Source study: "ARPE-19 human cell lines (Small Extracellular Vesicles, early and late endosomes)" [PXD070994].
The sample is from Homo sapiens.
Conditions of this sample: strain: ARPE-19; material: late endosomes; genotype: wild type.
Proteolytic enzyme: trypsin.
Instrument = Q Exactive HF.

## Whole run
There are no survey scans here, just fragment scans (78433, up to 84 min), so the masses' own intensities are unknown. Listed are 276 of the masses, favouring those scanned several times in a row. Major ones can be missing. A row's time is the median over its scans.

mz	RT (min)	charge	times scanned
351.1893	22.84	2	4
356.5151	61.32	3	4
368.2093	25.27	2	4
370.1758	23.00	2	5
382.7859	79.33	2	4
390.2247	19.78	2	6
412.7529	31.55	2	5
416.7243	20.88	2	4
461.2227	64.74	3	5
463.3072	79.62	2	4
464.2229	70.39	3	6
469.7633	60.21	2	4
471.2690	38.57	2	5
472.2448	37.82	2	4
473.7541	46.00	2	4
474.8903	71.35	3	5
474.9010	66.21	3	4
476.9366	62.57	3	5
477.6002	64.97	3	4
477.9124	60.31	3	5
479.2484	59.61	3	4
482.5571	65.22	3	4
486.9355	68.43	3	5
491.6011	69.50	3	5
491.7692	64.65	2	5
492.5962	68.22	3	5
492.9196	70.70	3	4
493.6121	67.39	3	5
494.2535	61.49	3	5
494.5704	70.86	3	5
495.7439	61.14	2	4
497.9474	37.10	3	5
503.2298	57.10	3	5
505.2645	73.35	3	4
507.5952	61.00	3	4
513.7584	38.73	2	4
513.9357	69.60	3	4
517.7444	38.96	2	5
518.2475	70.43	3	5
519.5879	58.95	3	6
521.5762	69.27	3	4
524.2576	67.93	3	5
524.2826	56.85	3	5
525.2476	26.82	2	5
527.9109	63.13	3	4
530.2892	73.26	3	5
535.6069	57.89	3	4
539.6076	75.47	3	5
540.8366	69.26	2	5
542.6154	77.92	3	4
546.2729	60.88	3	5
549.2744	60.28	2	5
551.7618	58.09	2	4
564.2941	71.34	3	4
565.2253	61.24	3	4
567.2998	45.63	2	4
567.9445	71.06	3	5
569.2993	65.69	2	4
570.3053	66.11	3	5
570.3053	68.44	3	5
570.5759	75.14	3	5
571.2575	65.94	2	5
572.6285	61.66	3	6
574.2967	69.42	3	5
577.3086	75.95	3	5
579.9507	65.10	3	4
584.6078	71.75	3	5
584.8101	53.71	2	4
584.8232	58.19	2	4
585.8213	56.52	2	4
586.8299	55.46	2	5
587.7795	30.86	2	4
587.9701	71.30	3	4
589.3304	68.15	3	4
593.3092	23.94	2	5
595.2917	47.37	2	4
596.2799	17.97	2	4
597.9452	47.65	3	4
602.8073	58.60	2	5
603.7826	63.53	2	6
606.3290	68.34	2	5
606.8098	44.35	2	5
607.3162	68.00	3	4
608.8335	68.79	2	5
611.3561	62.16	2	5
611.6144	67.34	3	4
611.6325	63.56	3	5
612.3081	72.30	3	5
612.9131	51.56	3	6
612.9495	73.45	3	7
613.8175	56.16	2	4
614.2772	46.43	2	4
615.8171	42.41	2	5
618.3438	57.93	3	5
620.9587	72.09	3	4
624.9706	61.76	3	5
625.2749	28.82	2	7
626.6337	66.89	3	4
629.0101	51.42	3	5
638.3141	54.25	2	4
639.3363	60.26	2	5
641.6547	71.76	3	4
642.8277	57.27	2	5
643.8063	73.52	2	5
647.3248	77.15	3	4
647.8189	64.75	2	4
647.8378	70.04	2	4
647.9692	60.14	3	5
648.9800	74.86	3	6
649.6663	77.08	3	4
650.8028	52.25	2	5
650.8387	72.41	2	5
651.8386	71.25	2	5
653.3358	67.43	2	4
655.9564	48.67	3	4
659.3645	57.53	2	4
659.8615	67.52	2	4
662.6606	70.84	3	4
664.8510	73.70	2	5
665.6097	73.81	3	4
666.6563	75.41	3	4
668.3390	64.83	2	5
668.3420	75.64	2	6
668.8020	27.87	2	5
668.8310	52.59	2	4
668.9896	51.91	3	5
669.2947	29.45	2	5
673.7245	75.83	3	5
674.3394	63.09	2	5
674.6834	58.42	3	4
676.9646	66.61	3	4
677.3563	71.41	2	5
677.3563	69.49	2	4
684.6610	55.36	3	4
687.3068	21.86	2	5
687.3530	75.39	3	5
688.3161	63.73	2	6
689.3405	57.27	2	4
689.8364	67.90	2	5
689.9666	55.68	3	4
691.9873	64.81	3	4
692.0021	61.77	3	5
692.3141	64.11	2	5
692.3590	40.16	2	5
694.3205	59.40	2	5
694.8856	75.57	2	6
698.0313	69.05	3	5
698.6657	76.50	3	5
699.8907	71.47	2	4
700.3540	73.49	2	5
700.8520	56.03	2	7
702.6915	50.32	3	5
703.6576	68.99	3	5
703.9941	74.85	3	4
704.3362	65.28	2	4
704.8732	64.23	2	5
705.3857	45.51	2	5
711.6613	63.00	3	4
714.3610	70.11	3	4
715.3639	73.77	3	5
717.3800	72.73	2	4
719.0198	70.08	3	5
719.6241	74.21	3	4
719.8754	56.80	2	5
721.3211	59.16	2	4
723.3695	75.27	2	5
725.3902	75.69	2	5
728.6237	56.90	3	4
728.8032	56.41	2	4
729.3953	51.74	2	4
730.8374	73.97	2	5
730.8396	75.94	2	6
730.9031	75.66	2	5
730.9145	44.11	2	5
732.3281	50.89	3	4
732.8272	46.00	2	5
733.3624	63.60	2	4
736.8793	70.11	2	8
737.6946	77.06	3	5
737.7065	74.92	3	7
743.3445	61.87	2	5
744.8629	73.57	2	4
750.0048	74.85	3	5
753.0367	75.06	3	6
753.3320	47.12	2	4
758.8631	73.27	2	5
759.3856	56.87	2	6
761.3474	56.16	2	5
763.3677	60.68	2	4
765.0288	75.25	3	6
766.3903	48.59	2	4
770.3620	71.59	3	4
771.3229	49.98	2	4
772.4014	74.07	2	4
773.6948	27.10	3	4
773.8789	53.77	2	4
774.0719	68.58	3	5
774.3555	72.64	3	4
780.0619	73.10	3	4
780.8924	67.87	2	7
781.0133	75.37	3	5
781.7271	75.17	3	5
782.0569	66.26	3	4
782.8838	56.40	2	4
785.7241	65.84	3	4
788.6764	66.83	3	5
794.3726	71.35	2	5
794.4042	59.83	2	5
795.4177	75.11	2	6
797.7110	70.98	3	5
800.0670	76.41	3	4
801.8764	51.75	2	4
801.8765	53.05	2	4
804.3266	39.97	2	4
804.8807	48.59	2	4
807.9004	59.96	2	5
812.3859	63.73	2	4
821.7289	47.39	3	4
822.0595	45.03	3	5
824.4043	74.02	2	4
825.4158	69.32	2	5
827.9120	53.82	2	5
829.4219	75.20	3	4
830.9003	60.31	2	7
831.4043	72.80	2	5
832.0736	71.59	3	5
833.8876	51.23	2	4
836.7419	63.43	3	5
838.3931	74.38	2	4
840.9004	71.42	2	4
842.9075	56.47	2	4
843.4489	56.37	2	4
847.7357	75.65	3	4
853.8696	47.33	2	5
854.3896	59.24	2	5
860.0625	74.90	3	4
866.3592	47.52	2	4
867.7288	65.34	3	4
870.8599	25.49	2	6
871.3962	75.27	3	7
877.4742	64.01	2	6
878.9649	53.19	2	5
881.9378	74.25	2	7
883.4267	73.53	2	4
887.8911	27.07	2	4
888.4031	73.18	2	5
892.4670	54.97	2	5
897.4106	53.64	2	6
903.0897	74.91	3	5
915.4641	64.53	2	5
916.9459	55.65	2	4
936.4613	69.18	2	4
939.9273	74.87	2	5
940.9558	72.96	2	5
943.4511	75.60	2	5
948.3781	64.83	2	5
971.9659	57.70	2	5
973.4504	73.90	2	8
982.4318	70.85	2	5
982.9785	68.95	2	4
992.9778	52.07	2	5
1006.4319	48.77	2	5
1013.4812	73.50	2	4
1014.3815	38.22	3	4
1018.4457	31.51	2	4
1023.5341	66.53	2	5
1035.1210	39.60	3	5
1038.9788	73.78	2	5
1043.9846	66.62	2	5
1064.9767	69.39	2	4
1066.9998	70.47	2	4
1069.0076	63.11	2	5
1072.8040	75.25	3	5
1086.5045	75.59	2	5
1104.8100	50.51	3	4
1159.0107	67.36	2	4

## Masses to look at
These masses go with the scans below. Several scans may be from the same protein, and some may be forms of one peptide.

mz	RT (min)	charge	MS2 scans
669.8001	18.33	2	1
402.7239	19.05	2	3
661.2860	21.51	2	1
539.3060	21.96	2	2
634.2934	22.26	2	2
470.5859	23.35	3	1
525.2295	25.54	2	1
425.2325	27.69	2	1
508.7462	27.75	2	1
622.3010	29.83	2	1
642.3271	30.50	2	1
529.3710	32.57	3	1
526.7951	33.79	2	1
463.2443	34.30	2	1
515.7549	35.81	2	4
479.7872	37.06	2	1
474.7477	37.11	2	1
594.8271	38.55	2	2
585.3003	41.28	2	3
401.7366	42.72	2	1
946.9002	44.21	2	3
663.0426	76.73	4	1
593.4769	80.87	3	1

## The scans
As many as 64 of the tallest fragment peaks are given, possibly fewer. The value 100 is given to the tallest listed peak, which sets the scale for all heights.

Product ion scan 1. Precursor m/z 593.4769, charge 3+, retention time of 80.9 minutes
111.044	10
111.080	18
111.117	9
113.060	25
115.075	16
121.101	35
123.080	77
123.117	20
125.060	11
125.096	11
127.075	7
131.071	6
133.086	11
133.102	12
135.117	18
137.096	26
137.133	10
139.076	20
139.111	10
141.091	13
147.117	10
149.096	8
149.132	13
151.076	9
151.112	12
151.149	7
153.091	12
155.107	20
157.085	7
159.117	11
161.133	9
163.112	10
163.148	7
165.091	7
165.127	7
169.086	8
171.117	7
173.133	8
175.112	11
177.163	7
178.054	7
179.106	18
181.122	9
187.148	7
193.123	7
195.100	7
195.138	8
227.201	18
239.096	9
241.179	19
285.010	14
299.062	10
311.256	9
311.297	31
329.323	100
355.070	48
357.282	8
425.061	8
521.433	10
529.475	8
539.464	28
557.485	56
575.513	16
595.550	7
Candidate peptides: no confident match

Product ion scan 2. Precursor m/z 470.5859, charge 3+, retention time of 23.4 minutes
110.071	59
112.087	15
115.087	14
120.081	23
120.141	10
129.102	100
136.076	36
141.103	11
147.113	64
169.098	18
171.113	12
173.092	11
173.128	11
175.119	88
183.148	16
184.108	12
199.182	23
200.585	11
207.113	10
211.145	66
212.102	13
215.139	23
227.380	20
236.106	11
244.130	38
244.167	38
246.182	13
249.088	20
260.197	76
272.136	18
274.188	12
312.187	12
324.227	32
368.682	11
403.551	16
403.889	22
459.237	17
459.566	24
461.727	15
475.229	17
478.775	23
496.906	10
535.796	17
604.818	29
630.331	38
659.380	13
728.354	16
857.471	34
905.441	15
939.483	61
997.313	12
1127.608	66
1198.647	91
Candidate peptides: {"NPAGNVARPMVQR": "firm, 99%"}
From: 5,6-dihydroxyindole-2-carboxylic acid oxidase (TYRP1, P17643)
Explained peaks: 112.087 [Imm-R-NH3]; 175.119 [y1+]; 184.108 [a2+]; 212.102 [b2+]; 478.775 [y8++]; 535.796 [y9++]; 857.471 [y7+]; 1127.608 [y10+]; 1198.647 [y11+]

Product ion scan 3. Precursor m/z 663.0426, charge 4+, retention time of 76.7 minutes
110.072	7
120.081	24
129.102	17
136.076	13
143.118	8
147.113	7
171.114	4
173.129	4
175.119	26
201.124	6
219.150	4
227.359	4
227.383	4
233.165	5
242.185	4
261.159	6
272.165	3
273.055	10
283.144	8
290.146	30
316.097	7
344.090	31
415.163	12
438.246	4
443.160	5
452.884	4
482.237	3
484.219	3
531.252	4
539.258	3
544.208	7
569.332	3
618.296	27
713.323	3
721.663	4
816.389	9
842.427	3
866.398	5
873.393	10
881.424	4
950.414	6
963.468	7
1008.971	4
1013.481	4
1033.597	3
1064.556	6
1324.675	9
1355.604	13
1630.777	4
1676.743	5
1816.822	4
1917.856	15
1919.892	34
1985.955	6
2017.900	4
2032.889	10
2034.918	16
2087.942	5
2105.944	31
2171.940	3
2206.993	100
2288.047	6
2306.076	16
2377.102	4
Candidate peptides: {"C[Pyro-carbamidomethyl]EAVTADSRPHSPQYPHDGRDDR": "fair, 75%", "anything else": "speculative, 25%"}
From: 5,6-dihydroxyindole-2-carboxylic acid oxidase (TYRP1, P17643), if the peptide is right
Explained peaks: 110.072 [Imm-H]; 136.076 [Imm-Y]; 143.118 [int AV-CO]; 171.114 [int AV]; 173.129 [int VT-CO]; 175.119 [y1+]; 201.124 [int VT]; 273.055 [b2+]; 290.146 [y2+]; 316.097 [a3+]; 344.090 [b3+]; 415.163 [a4+]; 443.160 [b4+]; 484.219 [y8++]; 544.208 [b5+]; 618.296 [y5+]; 950.414 [y8-NH3+]; 1355.604 [y11+]; 1676.743 [y14+]; 1919.892 [y16+]; 2017.900 [y17-NH3+]; 2034.918 [y17+]; 2087.942 [y18-H2O+]; 2105.944 [y18+]; 2206.993 [y19+]; 2288.047 [y20-H2O+]; 2306.076 [y20+]; 2377.102 [y21+]

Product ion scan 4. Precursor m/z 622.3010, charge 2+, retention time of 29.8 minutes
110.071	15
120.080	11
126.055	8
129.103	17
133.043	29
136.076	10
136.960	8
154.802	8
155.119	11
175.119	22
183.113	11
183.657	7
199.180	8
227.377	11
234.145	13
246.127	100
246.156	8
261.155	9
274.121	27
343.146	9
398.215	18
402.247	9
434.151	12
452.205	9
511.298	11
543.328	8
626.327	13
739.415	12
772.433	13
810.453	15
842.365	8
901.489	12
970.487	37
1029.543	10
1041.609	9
Candidate peptides: {"C[Carbamidomethyl]LC[Carbamidomethyl]AIDIHNK": "firm, 99%"}
From: Ergosterol biosynthetic protein 28 homolog (ERG28, Q9UKR5)
Explained peaks: 110.071 [Imm-H]; 129.103 [y1-H2O+]; 133.043 [a1+]; 246.127 [a2+]; 261.155 [y2+]; 274.121 [b2+]; 398.215 [y3+]; 434.151 [b3+]; 511.298 [y4+]; 626.327 [y5+]; 739.415 [y6+]; 810.453 [y7+]; 970.487 [y8+]

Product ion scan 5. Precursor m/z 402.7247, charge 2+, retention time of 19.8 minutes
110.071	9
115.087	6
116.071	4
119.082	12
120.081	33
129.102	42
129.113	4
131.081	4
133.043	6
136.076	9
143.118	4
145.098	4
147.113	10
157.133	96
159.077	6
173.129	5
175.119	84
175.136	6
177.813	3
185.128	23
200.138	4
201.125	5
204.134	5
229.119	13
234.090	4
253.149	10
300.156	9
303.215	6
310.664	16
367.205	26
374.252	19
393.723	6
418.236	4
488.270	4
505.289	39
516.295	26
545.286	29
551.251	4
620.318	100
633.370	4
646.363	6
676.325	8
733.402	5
Candidate peptides: {"ALDMAKR": "firm, 99%"}
From: 5,6-dihydroxyindole-2-carboxylic acid oxidase (TYRP1, P17643)
Explained peaks: 129.113 [Imm-R]; 157.133 [a2+]; 175.119 [y1+]; 185.128 [b2+]; 200.138 [int AK]; 201.125 [int LD-CO]; 229.119 [int LD]; 253.149 [y4++]; 300.156 [b3+]; 303.215 [y2+]; 310.664 [y5++]; 367.205 [y6++]; 374.252 [y3+]; 393.723 [precursor-H2O++]; 488.270 [y4-NH3+]; 505.289 [y4+]; 620.318 [y5+]; 733.402 [y6+]

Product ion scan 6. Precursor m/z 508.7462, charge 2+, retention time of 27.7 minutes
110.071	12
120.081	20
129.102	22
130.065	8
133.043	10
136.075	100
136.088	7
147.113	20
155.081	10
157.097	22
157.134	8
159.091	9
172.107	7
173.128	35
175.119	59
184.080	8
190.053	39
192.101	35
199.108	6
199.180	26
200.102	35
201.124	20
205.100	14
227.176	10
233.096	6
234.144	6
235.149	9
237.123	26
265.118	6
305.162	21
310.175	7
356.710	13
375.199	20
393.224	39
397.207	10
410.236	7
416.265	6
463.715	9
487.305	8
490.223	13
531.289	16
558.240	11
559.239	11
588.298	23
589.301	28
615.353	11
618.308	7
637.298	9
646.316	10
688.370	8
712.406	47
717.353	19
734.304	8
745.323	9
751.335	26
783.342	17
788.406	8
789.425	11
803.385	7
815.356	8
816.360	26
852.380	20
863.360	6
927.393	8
Candidate peptides: {"[Acetyl]-M[Oxidation]DPGAALQR": "firm, 99%"}
From: Ras-related protein Rab-12 (RAB12, Q6IQ22)
Explained peaks: 175.119 [y1+]; 190.053 [b1+]; 356.710 [y7++]; 416.265 [y3+]; 487.305 [y4+]; 615.353 [y6+]; 712.406 [y7+]
Looks chimeric with: SLVADGVAER/2 at m/z 508.77, with 201.124 [b2+]; 375.199 [y3+]; 531.289 [y5+]; 646.316 [y6+]; 717.353 [y7+]

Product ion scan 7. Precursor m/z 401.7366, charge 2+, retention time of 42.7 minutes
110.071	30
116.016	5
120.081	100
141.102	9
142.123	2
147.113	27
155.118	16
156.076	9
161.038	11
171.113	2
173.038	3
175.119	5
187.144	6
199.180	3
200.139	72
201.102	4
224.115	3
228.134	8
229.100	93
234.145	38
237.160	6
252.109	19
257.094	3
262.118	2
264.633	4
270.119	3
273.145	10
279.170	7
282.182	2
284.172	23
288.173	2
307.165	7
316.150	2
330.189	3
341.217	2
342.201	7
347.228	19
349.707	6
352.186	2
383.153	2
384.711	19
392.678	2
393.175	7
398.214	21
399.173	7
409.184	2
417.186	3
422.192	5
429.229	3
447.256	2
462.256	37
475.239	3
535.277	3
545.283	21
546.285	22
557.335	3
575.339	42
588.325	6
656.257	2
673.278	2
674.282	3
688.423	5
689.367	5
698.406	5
Candidate peptides: {"NLLDLSK": "firm, 99%"}
From: 5,6-dihydroxyindole-2-carboxylic acid oxidase (TYRP1, P17643)
Explained peaks: 147.113 [y1+]; 200.139 [a2+]; 228.134 [b2+]; 234.145 [y2+]; 279.170 [y5-H2O++]; 288.173 [y5++]; 316.150 [int DLS]; 341.217 [b3+]; 342.201 [int LLD]; 347.228 [y3+]; 462.256 [y4+]; 557.335 [y5-H2O+]; 575.339 [y5+]; 688.423 [y6+]

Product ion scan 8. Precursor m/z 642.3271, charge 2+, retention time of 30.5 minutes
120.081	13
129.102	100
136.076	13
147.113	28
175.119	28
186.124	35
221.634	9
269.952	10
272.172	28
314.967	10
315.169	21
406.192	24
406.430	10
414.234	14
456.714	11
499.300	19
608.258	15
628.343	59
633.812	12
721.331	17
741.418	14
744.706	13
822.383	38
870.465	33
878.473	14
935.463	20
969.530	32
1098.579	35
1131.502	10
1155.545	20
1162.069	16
Candidate peptides: {"KGYLTLSDSGDK": "firm, 99%"}
From: Soluble calcium-activated nucleotidase 1 (CANT1, Q8WVQ1)
Explained peaks: 129.102 [y1-H2O+]; 136.076 [Imm-Y]; 147.113 [y1+]; 186.124 [b2+]; 406.192 [y4+]; 608.258 [y6+]; 633.812 [precursor-NH3++]; 721.331 [y7+]; 822.383 [y8+]; 878.473 [b8+]; 935.463 [y9+]; 1155.545 [y11+]

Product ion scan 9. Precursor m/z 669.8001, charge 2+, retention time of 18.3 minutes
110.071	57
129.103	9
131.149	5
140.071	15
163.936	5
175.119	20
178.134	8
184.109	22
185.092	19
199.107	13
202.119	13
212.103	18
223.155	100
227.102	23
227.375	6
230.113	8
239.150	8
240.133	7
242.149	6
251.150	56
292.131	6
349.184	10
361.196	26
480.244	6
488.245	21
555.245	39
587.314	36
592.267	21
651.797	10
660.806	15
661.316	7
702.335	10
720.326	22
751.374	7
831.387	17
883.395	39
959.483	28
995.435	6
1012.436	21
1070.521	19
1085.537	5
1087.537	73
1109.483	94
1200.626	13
Candidate peptides: {"QTPEYQNESSR": "firm, 99%"}
From: Lysosomal acid phosphatase (ACP2, P11117)
Explained peaks: 175.119 [y1+]; 202.119 [a2+]; 212.103 [b2-H2O+]; 230.113 [b2+]; 349.184 [y3+]; 555.245 [y9++]; 592.267 [y5+]; 720.326 [y6+]; 883.395 [y7+]; 1012.436 [y8+]; 1109.483 [y9+]

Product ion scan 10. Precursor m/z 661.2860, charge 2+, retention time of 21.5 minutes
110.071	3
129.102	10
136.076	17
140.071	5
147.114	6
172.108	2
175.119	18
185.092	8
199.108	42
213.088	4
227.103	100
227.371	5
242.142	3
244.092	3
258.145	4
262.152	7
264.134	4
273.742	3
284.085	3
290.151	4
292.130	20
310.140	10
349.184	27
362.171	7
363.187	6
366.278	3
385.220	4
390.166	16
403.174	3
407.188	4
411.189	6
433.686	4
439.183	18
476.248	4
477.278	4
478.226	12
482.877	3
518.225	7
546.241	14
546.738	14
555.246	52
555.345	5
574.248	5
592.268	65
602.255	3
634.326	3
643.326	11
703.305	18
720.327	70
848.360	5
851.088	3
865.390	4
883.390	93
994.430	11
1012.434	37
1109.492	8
Relative to scan 9, this peptide measures about 17.03 Da lighter. The peaks in common include that scan's y1+, y3+, y5+, y6+, y7+, y8+, y9+ and y9++. Moved by the same mass: that scan's b2+ to 213.088.
Candidate peptides: {"[Gln->pyro-Glu]-QTPEYQNESSR": "firm, 99%"}
From: Lysosomal acid phosphatase (ACP2, P11117)
Explained peaks: 136.076 [Imm-Y]; 175.119 [y1+]; 185.092 [a2+]; 199.108 [int TP]; 213.088 [b2+]; 227.103 [int PE]; 244.092 [int NE]; 262.152 [y2+]; 292.130 [b3-H2O+]; 310.140 [b3+]; 349.184 [y3+]; 390.166 [int PEY]; 411.189 [a4+]; 433.686 [y7-NH3++]; 439.183 [b4+]; 478.226 [y4+]; 518.225 [int PEYQ]; 546.241 [y9-H2O++]; 546.738 [y9-NH3++]; 555.246 [y9++]; 592.268 [y5+]; 703.305 [y6-NH3+]; 720.327 [y6+]; 883.390 [y7+]; 994.430 [y8-H2O+]; 1012.434 [y8+]; 1109.492 [y9+]

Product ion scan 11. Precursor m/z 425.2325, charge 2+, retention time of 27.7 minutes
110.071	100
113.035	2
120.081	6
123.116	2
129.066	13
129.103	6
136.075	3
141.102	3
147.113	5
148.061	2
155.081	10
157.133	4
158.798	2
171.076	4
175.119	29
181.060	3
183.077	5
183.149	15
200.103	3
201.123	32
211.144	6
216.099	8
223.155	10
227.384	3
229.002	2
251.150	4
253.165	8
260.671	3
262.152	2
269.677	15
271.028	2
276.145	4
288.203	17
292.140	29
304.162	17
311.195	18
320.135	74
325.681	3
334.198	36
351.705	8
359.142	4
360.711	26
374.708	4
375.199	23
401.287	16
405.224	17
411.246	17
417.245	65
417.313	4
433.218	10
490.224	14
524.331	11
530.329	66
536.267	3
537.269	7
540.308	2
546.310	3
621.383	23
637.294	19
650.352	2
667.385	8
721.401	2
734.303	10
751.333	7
Candidate peptides: {"[Gln->pyro-Glu]-QAHILRE": "firm, 99%"}
From: Sugar phosphate exchanger 3 (SLC37A3, Q8NCC5)
Explained peaks: 110.071 [Imm-H]; 148.061 [y1+]; 155.081 [a2+]; 183.077 [b2+]; 223.155 [int HI-CO]; 251.150 [int HI]; 292.140 [a3+]; 304.162 [y2+]; 320.135 [b3+]; 325.681 [y5-NH3++]; 334.198 [y5++]; 351.705 [b6++]; 360.711 [y6-H2O++]; 405.224 [a4+]; 417.245 [y3+]; 433.218 [b4+]; 530.329 [y4+]; 546.310 [b5+]; 650.352 [y5-NH3+]; 667.385 [y5+]; 721.401 [y6-NH3+]

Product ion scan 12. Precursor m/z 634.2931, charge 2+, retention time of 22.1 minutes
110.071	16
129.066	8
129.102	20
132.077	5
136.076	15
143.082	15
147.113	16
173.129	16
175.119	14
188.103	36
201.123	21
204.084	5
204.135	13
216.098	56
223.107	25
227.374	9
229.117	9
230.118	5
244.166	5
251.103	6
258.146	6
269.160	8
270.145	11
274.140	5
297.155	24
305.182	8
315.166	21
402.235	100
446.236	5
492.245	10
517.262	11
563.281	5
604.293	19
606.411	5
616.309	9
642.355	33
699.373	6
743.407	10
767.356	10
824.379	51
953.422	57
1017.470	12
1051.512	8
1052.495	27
Candidate peptides: {"NTVEGYSDPTGK": "firm, 99%"}
From: 5,6-dihydroxyindole-2-carboxylic acid oxidase (TYRP1, P17643)
Explained peaks: 129.102 [y1-H2O+]; 136.076 [Imm-Y]; 147.113 [y1+]; 173.129 [int TV-CO]; 188.103 [a2+]; 201.123 [int TV]; 204.135 [y2+]; 216.098 [b2+]; 223.107 [int YS-CO]; 229.117 [int VE]; 251.103 [int YS]; 297.155 [b3-H2O+]; 305.182 [y3+]; 315.166 [b3+]; 402.235 [y4+]; 517.262 [y5+]; 604.293 [y6+]; 767.356 [y7+]; 824.379 [y8+]; 953.422 [y9+]; 1052.495 [y10+]

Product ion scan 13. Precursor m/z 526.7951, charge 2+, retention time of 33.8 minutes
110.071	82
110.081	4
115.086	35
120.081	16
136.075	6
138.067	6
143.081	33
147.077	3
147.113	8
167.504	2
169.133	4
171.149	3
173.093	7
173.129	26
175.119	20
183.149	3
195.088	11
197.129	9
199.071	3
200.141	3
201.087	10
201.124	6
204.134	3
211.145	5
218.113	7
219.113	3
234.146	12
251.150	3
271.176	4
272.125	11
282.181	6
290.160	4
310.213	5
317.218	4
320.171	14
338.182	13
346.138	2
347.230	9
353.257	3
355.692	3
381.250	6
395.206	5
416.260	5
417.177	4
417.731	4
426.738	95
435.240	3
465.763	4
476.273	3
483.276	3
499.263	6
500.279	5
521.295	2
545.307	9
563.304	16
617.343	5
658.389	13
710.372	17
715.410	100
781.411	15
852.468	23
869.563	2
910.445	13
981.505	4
Candidate peptides: {"SLHGLEQLR": "firm, 99%"}
From: Serine/threonine-protein kinase 11-interacting protein (STK11IP, Q8N1F8)
Explained peaks: 110.071 [Imm-H]; 173.129 [a2+]; 175.119 [y1+]; 195.088 [int HG]; 201.124 [b2+]; 251.150 [int LH]; 271.176 [y2-NH3+]; 320.171 [b3-H2O+]; 338.182 [b3+]; 395.206 [b4+]; 416.260 [y3+]; 417.731 [y7-H2O++]; 426.738 [y7++]; 483.276 [y8++]; 545.307 [y4+]; 658.389 [y5+]; 715.410 [y6+]; 852.468 [y7+]
Looks chimeric with: AAEAFSELSK/2 at m/z 526.77, with 143.081 [b2+]; 147.113 [y1+]; 234.146 [y2+]; 272.125 [b3+]; 347.230 [y3+]; 476.273 [y4+]; 563.304 [y5+]; 710.372 [y6+]; 781.411 [y7+]

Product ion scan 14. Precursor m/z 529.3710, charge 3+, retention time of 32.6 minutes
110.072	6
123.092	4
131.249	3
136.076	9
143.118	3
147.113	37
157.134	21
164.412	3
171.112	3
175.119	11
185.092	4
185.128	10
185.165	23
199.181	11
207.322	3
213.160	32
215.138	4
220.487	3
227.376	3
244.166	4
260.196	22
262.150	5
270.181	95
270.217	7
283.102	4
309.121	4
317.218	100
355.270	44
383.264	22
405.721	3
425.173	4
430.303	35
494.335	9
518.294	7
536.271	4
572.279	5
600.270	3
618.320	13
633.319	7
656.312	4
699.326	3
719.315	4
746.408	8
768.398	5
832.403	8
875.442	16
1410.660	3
Candidate peptides: unknown

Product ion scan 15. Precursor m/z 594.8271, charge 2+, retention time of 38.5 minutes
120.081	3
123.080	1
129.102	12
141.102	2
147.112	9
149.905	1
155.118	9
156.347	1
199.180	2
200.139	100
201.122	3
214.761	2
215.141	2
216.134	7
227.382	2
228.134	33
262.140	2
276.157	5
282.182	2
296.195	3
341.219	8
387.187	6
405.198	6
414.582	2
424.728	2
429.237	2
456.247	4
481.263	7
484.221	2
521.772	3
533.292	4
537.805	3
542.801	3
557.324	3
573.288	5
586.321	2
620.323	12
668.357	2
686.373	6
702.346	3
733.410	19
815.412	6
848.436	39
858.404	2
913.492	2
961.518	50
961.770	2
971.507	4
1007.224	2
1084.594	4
Compared with scan 7, this peptide measures about 386.18 Da heavier. Shared peaks include that scan's b2+, b3+ and y1+. Moved by the same mass, divided by the ion's charge: scan 7's y2+ to 620.323 (y5+ here), y3+ to 733.410 (y6+ here), y4+ to 848.436 (y7+ here), y5+ to 961.518 (y8+ here), y5++ to 481.263 (y8++ here).
Candidate peptides: {"NLLDLSKEEK": "firm, 99%"}
From: 5,6-dihydroxyindole-2-carboxylic acid oxidase (TYRP1, P17643)
Explained peaks: 129.102 [y1-H2O+]; 147.112 [y1+]; 200.139 [a2+]; 201.122 [int LS]; 216.134 [int SK]; 228.134 [b2+]; 276.157 [y2+]; 341.219 [b3+]; 387.187 [y3-H2O+]; 405.198 [y3+]; 429.237 [int LDLS]; 456.247 [b4+]; 481.263 [y8++]; 521.772 [b9++]; 533.292 [y4+]; 537.805 [y9++]; 586.321 [precursor-NH3++]; 620.323 [y5+]; 733.410 [y6+]; 848.436 [y7+]; 913.492 [b8+]; 961.518 [y8+]

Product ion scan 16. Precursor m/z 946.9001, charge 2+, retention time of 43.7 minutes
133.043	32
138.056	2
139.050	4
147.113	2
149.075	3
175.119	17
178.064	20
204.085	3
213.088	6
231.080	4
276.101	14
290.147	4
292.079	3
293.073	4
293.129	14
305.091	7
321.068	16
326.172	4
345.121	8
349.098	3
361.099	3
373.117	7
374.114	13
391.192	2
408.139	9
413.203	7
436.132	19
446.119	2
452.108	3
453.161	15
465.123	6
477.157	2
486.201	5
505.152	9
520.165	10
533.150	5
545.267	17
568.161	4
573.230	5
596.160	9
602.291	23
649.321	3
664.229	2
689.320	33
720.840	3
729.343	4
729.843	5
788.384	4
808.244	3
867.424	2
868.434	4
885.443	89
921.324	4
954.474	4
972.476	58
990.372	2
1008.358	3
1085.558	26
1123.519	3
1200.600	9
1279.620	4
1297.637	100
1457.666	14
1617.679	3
Candidate peptides: {"SGMC[Carbamidomethyl]C[Carbamidomethyl]PDLSPVSGPGTDR": "firm, 99%"}
From: 5,6-dihydroxyindole-2-carboxylic acid oxidase (TYRP1, P17643)
Explained peaks: 133.043 [Imm-C(cam)]; 175.119 [y1+]; 213.088 [int PD]; 276.101 [b3+]; 290.147 [y2+]; 292.079 [int MC[Carbamidomethyl]]; 293.073 [int C[Carbamidomethyl]C[Carbamidomethyl]-CO]; 321.068 [int C[Carbamidomethyl]C[Carbamidomethyl]]; 326.172 [int PDL]; 349.098 [int GMC[Carbamidomethyl]]; 373.117 [int C[Carbamidomethyl]PD]; 391.192 [y3+]; 408.139 [a4+]; 413.203 [int PDLS]; 436.132 [b4+]; 452.108 [int MC[Carbamidomethyl]C[Carbamidomethyl]]; 486.201 [int C[Carbamidomethyl]PDL]; 533.150 [int C[Carbamidomethyl]C[Carbamidomethyl]PD]; 545.267 [y5+]; 596.160 [b5+]; 602.291 [y6+]; 649.321 [y13++]; 689.320 [y7+]; 729.343 [y14++]; 729.843 [y14++ isotope]; 788.384 [y8+]; 808.244 [b7+]; 867.424 [y9-H2O+]; 885.443 [y9+]; 921.324 [b8+]; 954.474 [y10-H2O+]; 972.476 [y10+]; 1008.358 [b9+]; 1085.558 [y11+]; 1200.600 [y12+]; 1279.620 [y13-H2O+]; 1297.637 [y13+]; 1457.666 [y14+]; 1617.679 [y15+]

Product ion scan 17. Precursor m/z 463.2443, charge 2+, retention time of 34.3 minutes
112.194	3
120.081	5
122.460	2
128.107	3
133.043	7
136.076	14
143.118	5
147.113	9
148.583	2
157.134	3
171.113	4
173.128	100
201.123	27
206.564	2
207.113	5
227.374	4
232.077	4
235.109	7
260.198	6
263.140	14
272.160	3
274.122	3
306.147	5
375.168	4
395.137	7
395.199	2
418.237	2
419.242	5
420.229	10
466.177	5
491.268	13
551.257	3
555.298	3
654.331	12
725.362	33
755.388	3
Candidate peptides: {"SLAYAC[Carbamidomethyl]LK": "firm, 99%"}
From: Sugar phosphate exchanger 3 (SLC37A3, Q8NCC5)
Explained peaks: 133.043 [Imm-C(cam)]; 136.076 [Imm-Y]; 147.113 [y1+]; 173.128 [a2+]; 201.123 [b2+]; 207.113 [int AY-CO]; 232.077 [int AC[Carbamidomethyl]]; 235.109 [int AY]; 260.198 [y2+]; 272.160 [b3+]; 274.122 [int C[Carbamidomethyl]L]; 306.147 [int AYA]; 395.137 [int YAC[Carbamidomethyl]]; 420.229 [y3+]; 466.177 [int AYAC[Carbamidomethyl]]; 491.268 [y4+]; 654.331 [y5+]; 725.362 [y6+]

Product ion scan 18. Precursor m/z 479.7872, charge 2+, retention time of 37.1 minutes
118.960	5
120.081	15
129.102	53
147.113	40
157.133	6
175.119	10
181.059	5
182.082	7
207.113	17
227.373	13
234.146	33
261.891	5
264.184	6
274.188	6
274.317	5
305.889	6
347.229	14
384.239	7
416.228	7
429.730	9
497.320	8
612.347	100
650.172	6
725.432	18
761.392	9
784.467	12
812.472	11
Against scan 7, this peptide measures about 156.10 Da heavier. The peaks in common include scan 7's y1+, y2+ and y3+. Shifted by that mass: scan 7's b2+ to 384.239 (b3+ here), b3+ to 497.320 (b4+ here).
Candidate peptides: {"RNLLDLSK": "firm, 98%"}
From: 5,6-dihydroxyindole-2-carboxylic acid oxidase (TYRP1, P17643)
Explained peaks: 129.102 [y1-H2O+]; 147.113 [y1+]; 234.146 [y2+]; 347.229 [y3+]; 384.239 [b3+]; 497.320 [b4+]; 612.347 [b5+]; 725.432 [b6+]; 784.467 [y7-H2O+]; 812.472 [b7+]

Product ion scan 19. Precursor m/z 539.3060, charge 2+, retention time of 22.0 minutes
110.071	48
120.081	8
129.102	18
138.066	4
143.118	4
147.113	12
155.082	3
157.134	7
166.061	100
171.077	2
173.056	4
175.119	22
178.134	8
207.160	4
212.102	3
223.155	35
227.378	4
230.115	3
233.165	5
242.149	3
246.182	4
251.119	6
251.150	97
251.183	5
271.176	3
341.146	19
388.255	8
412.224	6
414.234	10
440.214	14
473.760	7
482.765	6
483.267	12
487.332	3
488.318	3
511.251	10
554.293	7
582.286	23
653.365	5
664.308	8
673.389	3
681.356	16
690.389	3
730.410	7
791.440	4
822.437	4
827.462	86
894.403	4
Candidate peptides: {"IHPGGEVAAVK": "firm, 99%"}
From: Major facilitator superfamily domain-containing protein 10 (MFSD10, Q14728)
Explained peaks: 110.071 [Imm-H]; 129.102 [y1-H2O+]; 147.113 [y1+]; 155.082 [int PG]; 212.102 [int PGG]; 223.155 [a2+]; 242.149 [int VAA]; 246.182 [y2+]; 251.150 [b2+]; 341.146 [int PGGE]; 388.255 [y4+]; 414.234 [y9++]; 440.214 [int PGGEV]; 473.760 [y10-H2O++]; 482.765 [y10++]; 511.251 [int PGGEVA]; 673.389 [y7+]; 730.410 [y8+]; 827.462 [y9+]

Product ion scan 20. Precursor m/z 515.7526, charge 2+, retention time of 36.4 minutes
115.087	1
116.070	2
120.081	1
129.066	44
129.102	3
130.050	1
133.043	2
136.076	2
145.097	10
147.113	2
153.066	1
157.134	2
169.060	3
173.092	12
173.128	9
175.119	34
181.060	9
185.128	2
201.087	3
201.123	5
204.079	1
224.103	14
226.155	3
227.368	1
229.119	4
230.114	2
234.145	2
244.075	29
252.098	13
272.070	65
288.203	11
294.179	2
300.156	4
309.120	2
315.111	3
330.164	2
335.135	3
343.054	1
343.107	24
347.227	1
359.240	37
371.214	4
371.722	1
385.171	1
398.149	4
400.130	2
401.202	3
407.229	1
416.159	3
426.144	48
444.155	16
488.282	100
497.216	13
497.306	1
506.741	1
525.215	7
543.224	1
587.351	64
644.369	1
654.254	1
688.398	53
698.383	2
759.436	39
Candidate peptides: {"[Gln->pyro-Glu]-QC[Carbamidomethyl]ATVEALR": "firm, 99%"}
From: 5,6-dihydroxyindole-2-carboxylic acid oxidase (TYRP1, P17643)
Explained peaks: 133.043 [Imm-C(cam)]; 145.097 [int AT-CO]; 157.134 [int AL-CO]; 173.092 [int AT]; 173.128 [int TV-CO]; 175.119 [y1+]; 185.128 [int AL]; 201.087 [int EA]; 201.123 [int TV]; 229.119 [int VE]; 244.075 [a2+]; 272.070 [b2+]; 288.203 [y2+]; 294.179 [y5++]; 300.156 [int VEA]; 315.111 [a3+]; 330.164 [int TVE]; 343.107 [b3+]; 359.240 [y3+]; 371.214 [y7-H2O++]; 401.202 [int ATVE]; 416.159 [a4+]; 426.144 [b4-H2O+]; 444.155 [b4+]; 488.282 [y4+]; 525.215 [b5-H2O+]; 543.224 [b5+]; 587.351 [y5+]; 654.254 [b6-H2O+]; 688.398 [y6+]; 759.436 [y7+]

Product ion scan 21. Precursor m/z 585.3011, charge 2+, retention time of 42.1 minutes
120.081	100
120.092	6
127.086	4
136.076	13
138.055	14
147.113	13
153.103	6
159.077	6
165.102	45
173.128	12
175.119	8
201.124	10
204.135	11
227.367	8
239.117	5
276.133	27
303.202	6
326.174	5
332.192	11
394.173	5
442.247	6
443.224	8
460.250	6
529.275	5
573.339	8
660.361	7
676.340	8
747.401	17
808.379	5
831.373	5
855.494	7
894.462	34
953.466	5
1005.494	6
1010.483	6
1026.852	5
Candidate peptides: {"FQFSSLQQGK": "firm, 99%"}
From: Major facilitator superfamily domain-containing protein 10 (MFSD10, Q14728)
Explained peaks: 120.081 [Imm-F]; 147.113 [y1+]; 173.128 [int SL-CO]; 201.124 [int SL]; 204.135 [y2+]; 276.133 [b2+]; 332.192 [y3+]; 443.224 [y4-NH3+]; 460.250 [y4+]; 573.339 [y5+]; 660.361 [y6+]; 747.401 [y7+]; 894.462 [y8+]; 1005.494 [b9-H2O+]

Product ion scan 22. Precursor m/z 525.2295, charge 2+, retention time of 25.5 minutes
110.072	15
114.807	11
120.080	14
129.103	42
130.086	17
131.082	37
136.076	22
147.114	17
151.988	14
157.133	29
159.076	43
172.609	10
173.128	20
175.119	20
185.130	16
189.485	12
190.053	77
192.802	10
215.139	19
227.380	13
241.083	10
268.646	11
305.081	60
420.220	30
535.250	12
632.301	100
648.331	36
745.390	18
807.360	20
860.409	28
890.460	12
Candidate peptides: {"[Acetyl]-M[Oxidation]DLPDSASR": "firm, 99%"}
From: KxDL motif-containing protein 1 (KXD1, Q9BQD3)
Explained peaks: 131.082 [int SA-CO]; 159.076 [int SA]; 175.119 [y1+]; 190.053 [b1+]; 241.083 [b2-CH4SO+]; 305.081 [b2+]; 420.220 [y4+]; 535.250 [y5+]; 632.301 [y6+]; 745.390 [y7+]; 860.409 [y8+]

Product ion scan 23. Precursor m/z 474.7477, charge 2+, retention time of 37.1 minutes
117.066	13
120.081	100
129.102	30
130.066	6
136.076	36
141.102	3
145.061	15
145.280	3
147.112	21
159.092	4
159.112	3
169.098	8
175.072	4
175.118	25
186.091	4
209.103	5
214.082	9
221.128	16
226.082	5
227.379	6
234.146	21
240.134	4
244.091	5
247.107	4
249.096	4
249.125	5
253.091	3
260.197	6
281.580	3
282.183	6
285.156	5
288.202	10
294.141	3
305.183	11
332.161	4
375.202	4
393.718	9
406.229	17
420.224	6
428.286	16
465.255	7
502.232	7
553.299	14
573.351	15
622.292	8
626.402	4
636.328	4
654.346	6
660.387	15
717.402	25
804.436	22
Candidate peptides: {"GSSGSVWLR": "firm, 99%"}
From: UDP-galactose translocator (SLC35A2, P78381)
Explained peaks: 117.066 [a2+]; 145.061 [b2+]; 159.092 [Imm-W]; 175.118 [y1+]; 214.082 [b3-H2O+]; 288.202 [y2+]; 393.718 [y7-H2O++]; 573.351 [y4+]; 660.387 [y5+]; 717.402 [y6+]; 804.436 [y7+]

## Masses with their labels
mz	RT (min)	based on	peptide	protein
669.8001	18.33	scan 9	QTPEYQNESSR	ACP2
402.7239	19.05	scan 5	ALDMAKR	TYRP1
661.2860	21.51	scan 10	[Gln->pyro-Glu]-QTPEYQNESSR	ACP2
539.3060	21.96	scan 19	IHPGGEVAAVK	MFSD10
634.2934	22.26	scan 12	NTVEGYSDPTGK	TYRP1
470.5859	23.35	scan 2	NPAGNVARPMVQR	TYRP1
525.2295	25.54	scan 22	[Acetyl]-M[Oxidation]DLPDSASR	KXD1
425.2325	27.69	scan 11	[Gln->pyro-Glu]-QAHILRE	SLC37A3
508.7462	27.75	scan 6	[Acetyl]-M[Oxidation]DPGAALQR	RAB12
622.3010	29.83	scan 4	C[Carbamidomethyl]LC[Carbamidomethyl]AIDIHNK	ERG28
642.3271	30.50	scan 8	KGYLTLSDSGDK	CANT1
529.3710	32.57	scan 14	unknown	-
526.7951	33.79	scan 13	SLHGLEQLR	STK11IP
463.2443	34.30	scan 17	SLAYAC[Carbamidomethyl]LK	SLC37A3
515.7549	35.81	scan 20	[Gln->pyro-Glu]-QC[Carbamidomethyl]ATVEALR	TYRP1
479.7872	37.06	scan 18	RNLLDLSK	TYRP1
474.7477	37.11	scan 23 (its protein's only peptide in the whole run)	GSSGSVWLR	SLC35A2 (rests on one peptide)
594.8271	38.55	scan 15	NLLDLSKEEK	TYRP1
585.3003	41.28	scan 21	FQFSSLQQGK	MFSD10
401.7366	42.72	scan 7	NLLDLSK	TYRP1
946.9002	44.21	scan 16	SGMC[Carbamidomethyl]C[Carbamidomethyl]PDLSPVSGPGTDR	TYRP1
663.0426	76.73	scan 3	C[Pyro-carbamidomethyl]EAVTADSRPHSPQYPHDGRDDR (uncertain)	TYRP1, if the peptide is right
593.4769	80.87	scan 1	unknown	-

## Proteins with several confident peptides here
- Scans 2, 5, 7, 12, 15, 16, 18 and 20: 8 peptides of 5,6-dihydroxyindole-2-carboxylic acid oxidase (TYRP1, P17643). These scans cover residues 29-55, 131-141, 147-153, 314-326 and 357-368 of its 537 residues. Scan 3 may belong here too.
- Scans 11 and 17: 2 peptides of Sugar phosphate exchanger 3 (SLC37A3, Q8NCC5). These scans cover residues 296-303 and 488-494 of its 494 residues.
- Scans 19 and 21: 2 peptides of Major facilitator superfamily domain-containing protein 10 (MFSD10, Q14728). These scans cover residues 301-310 and 330-340 of its 455 residues.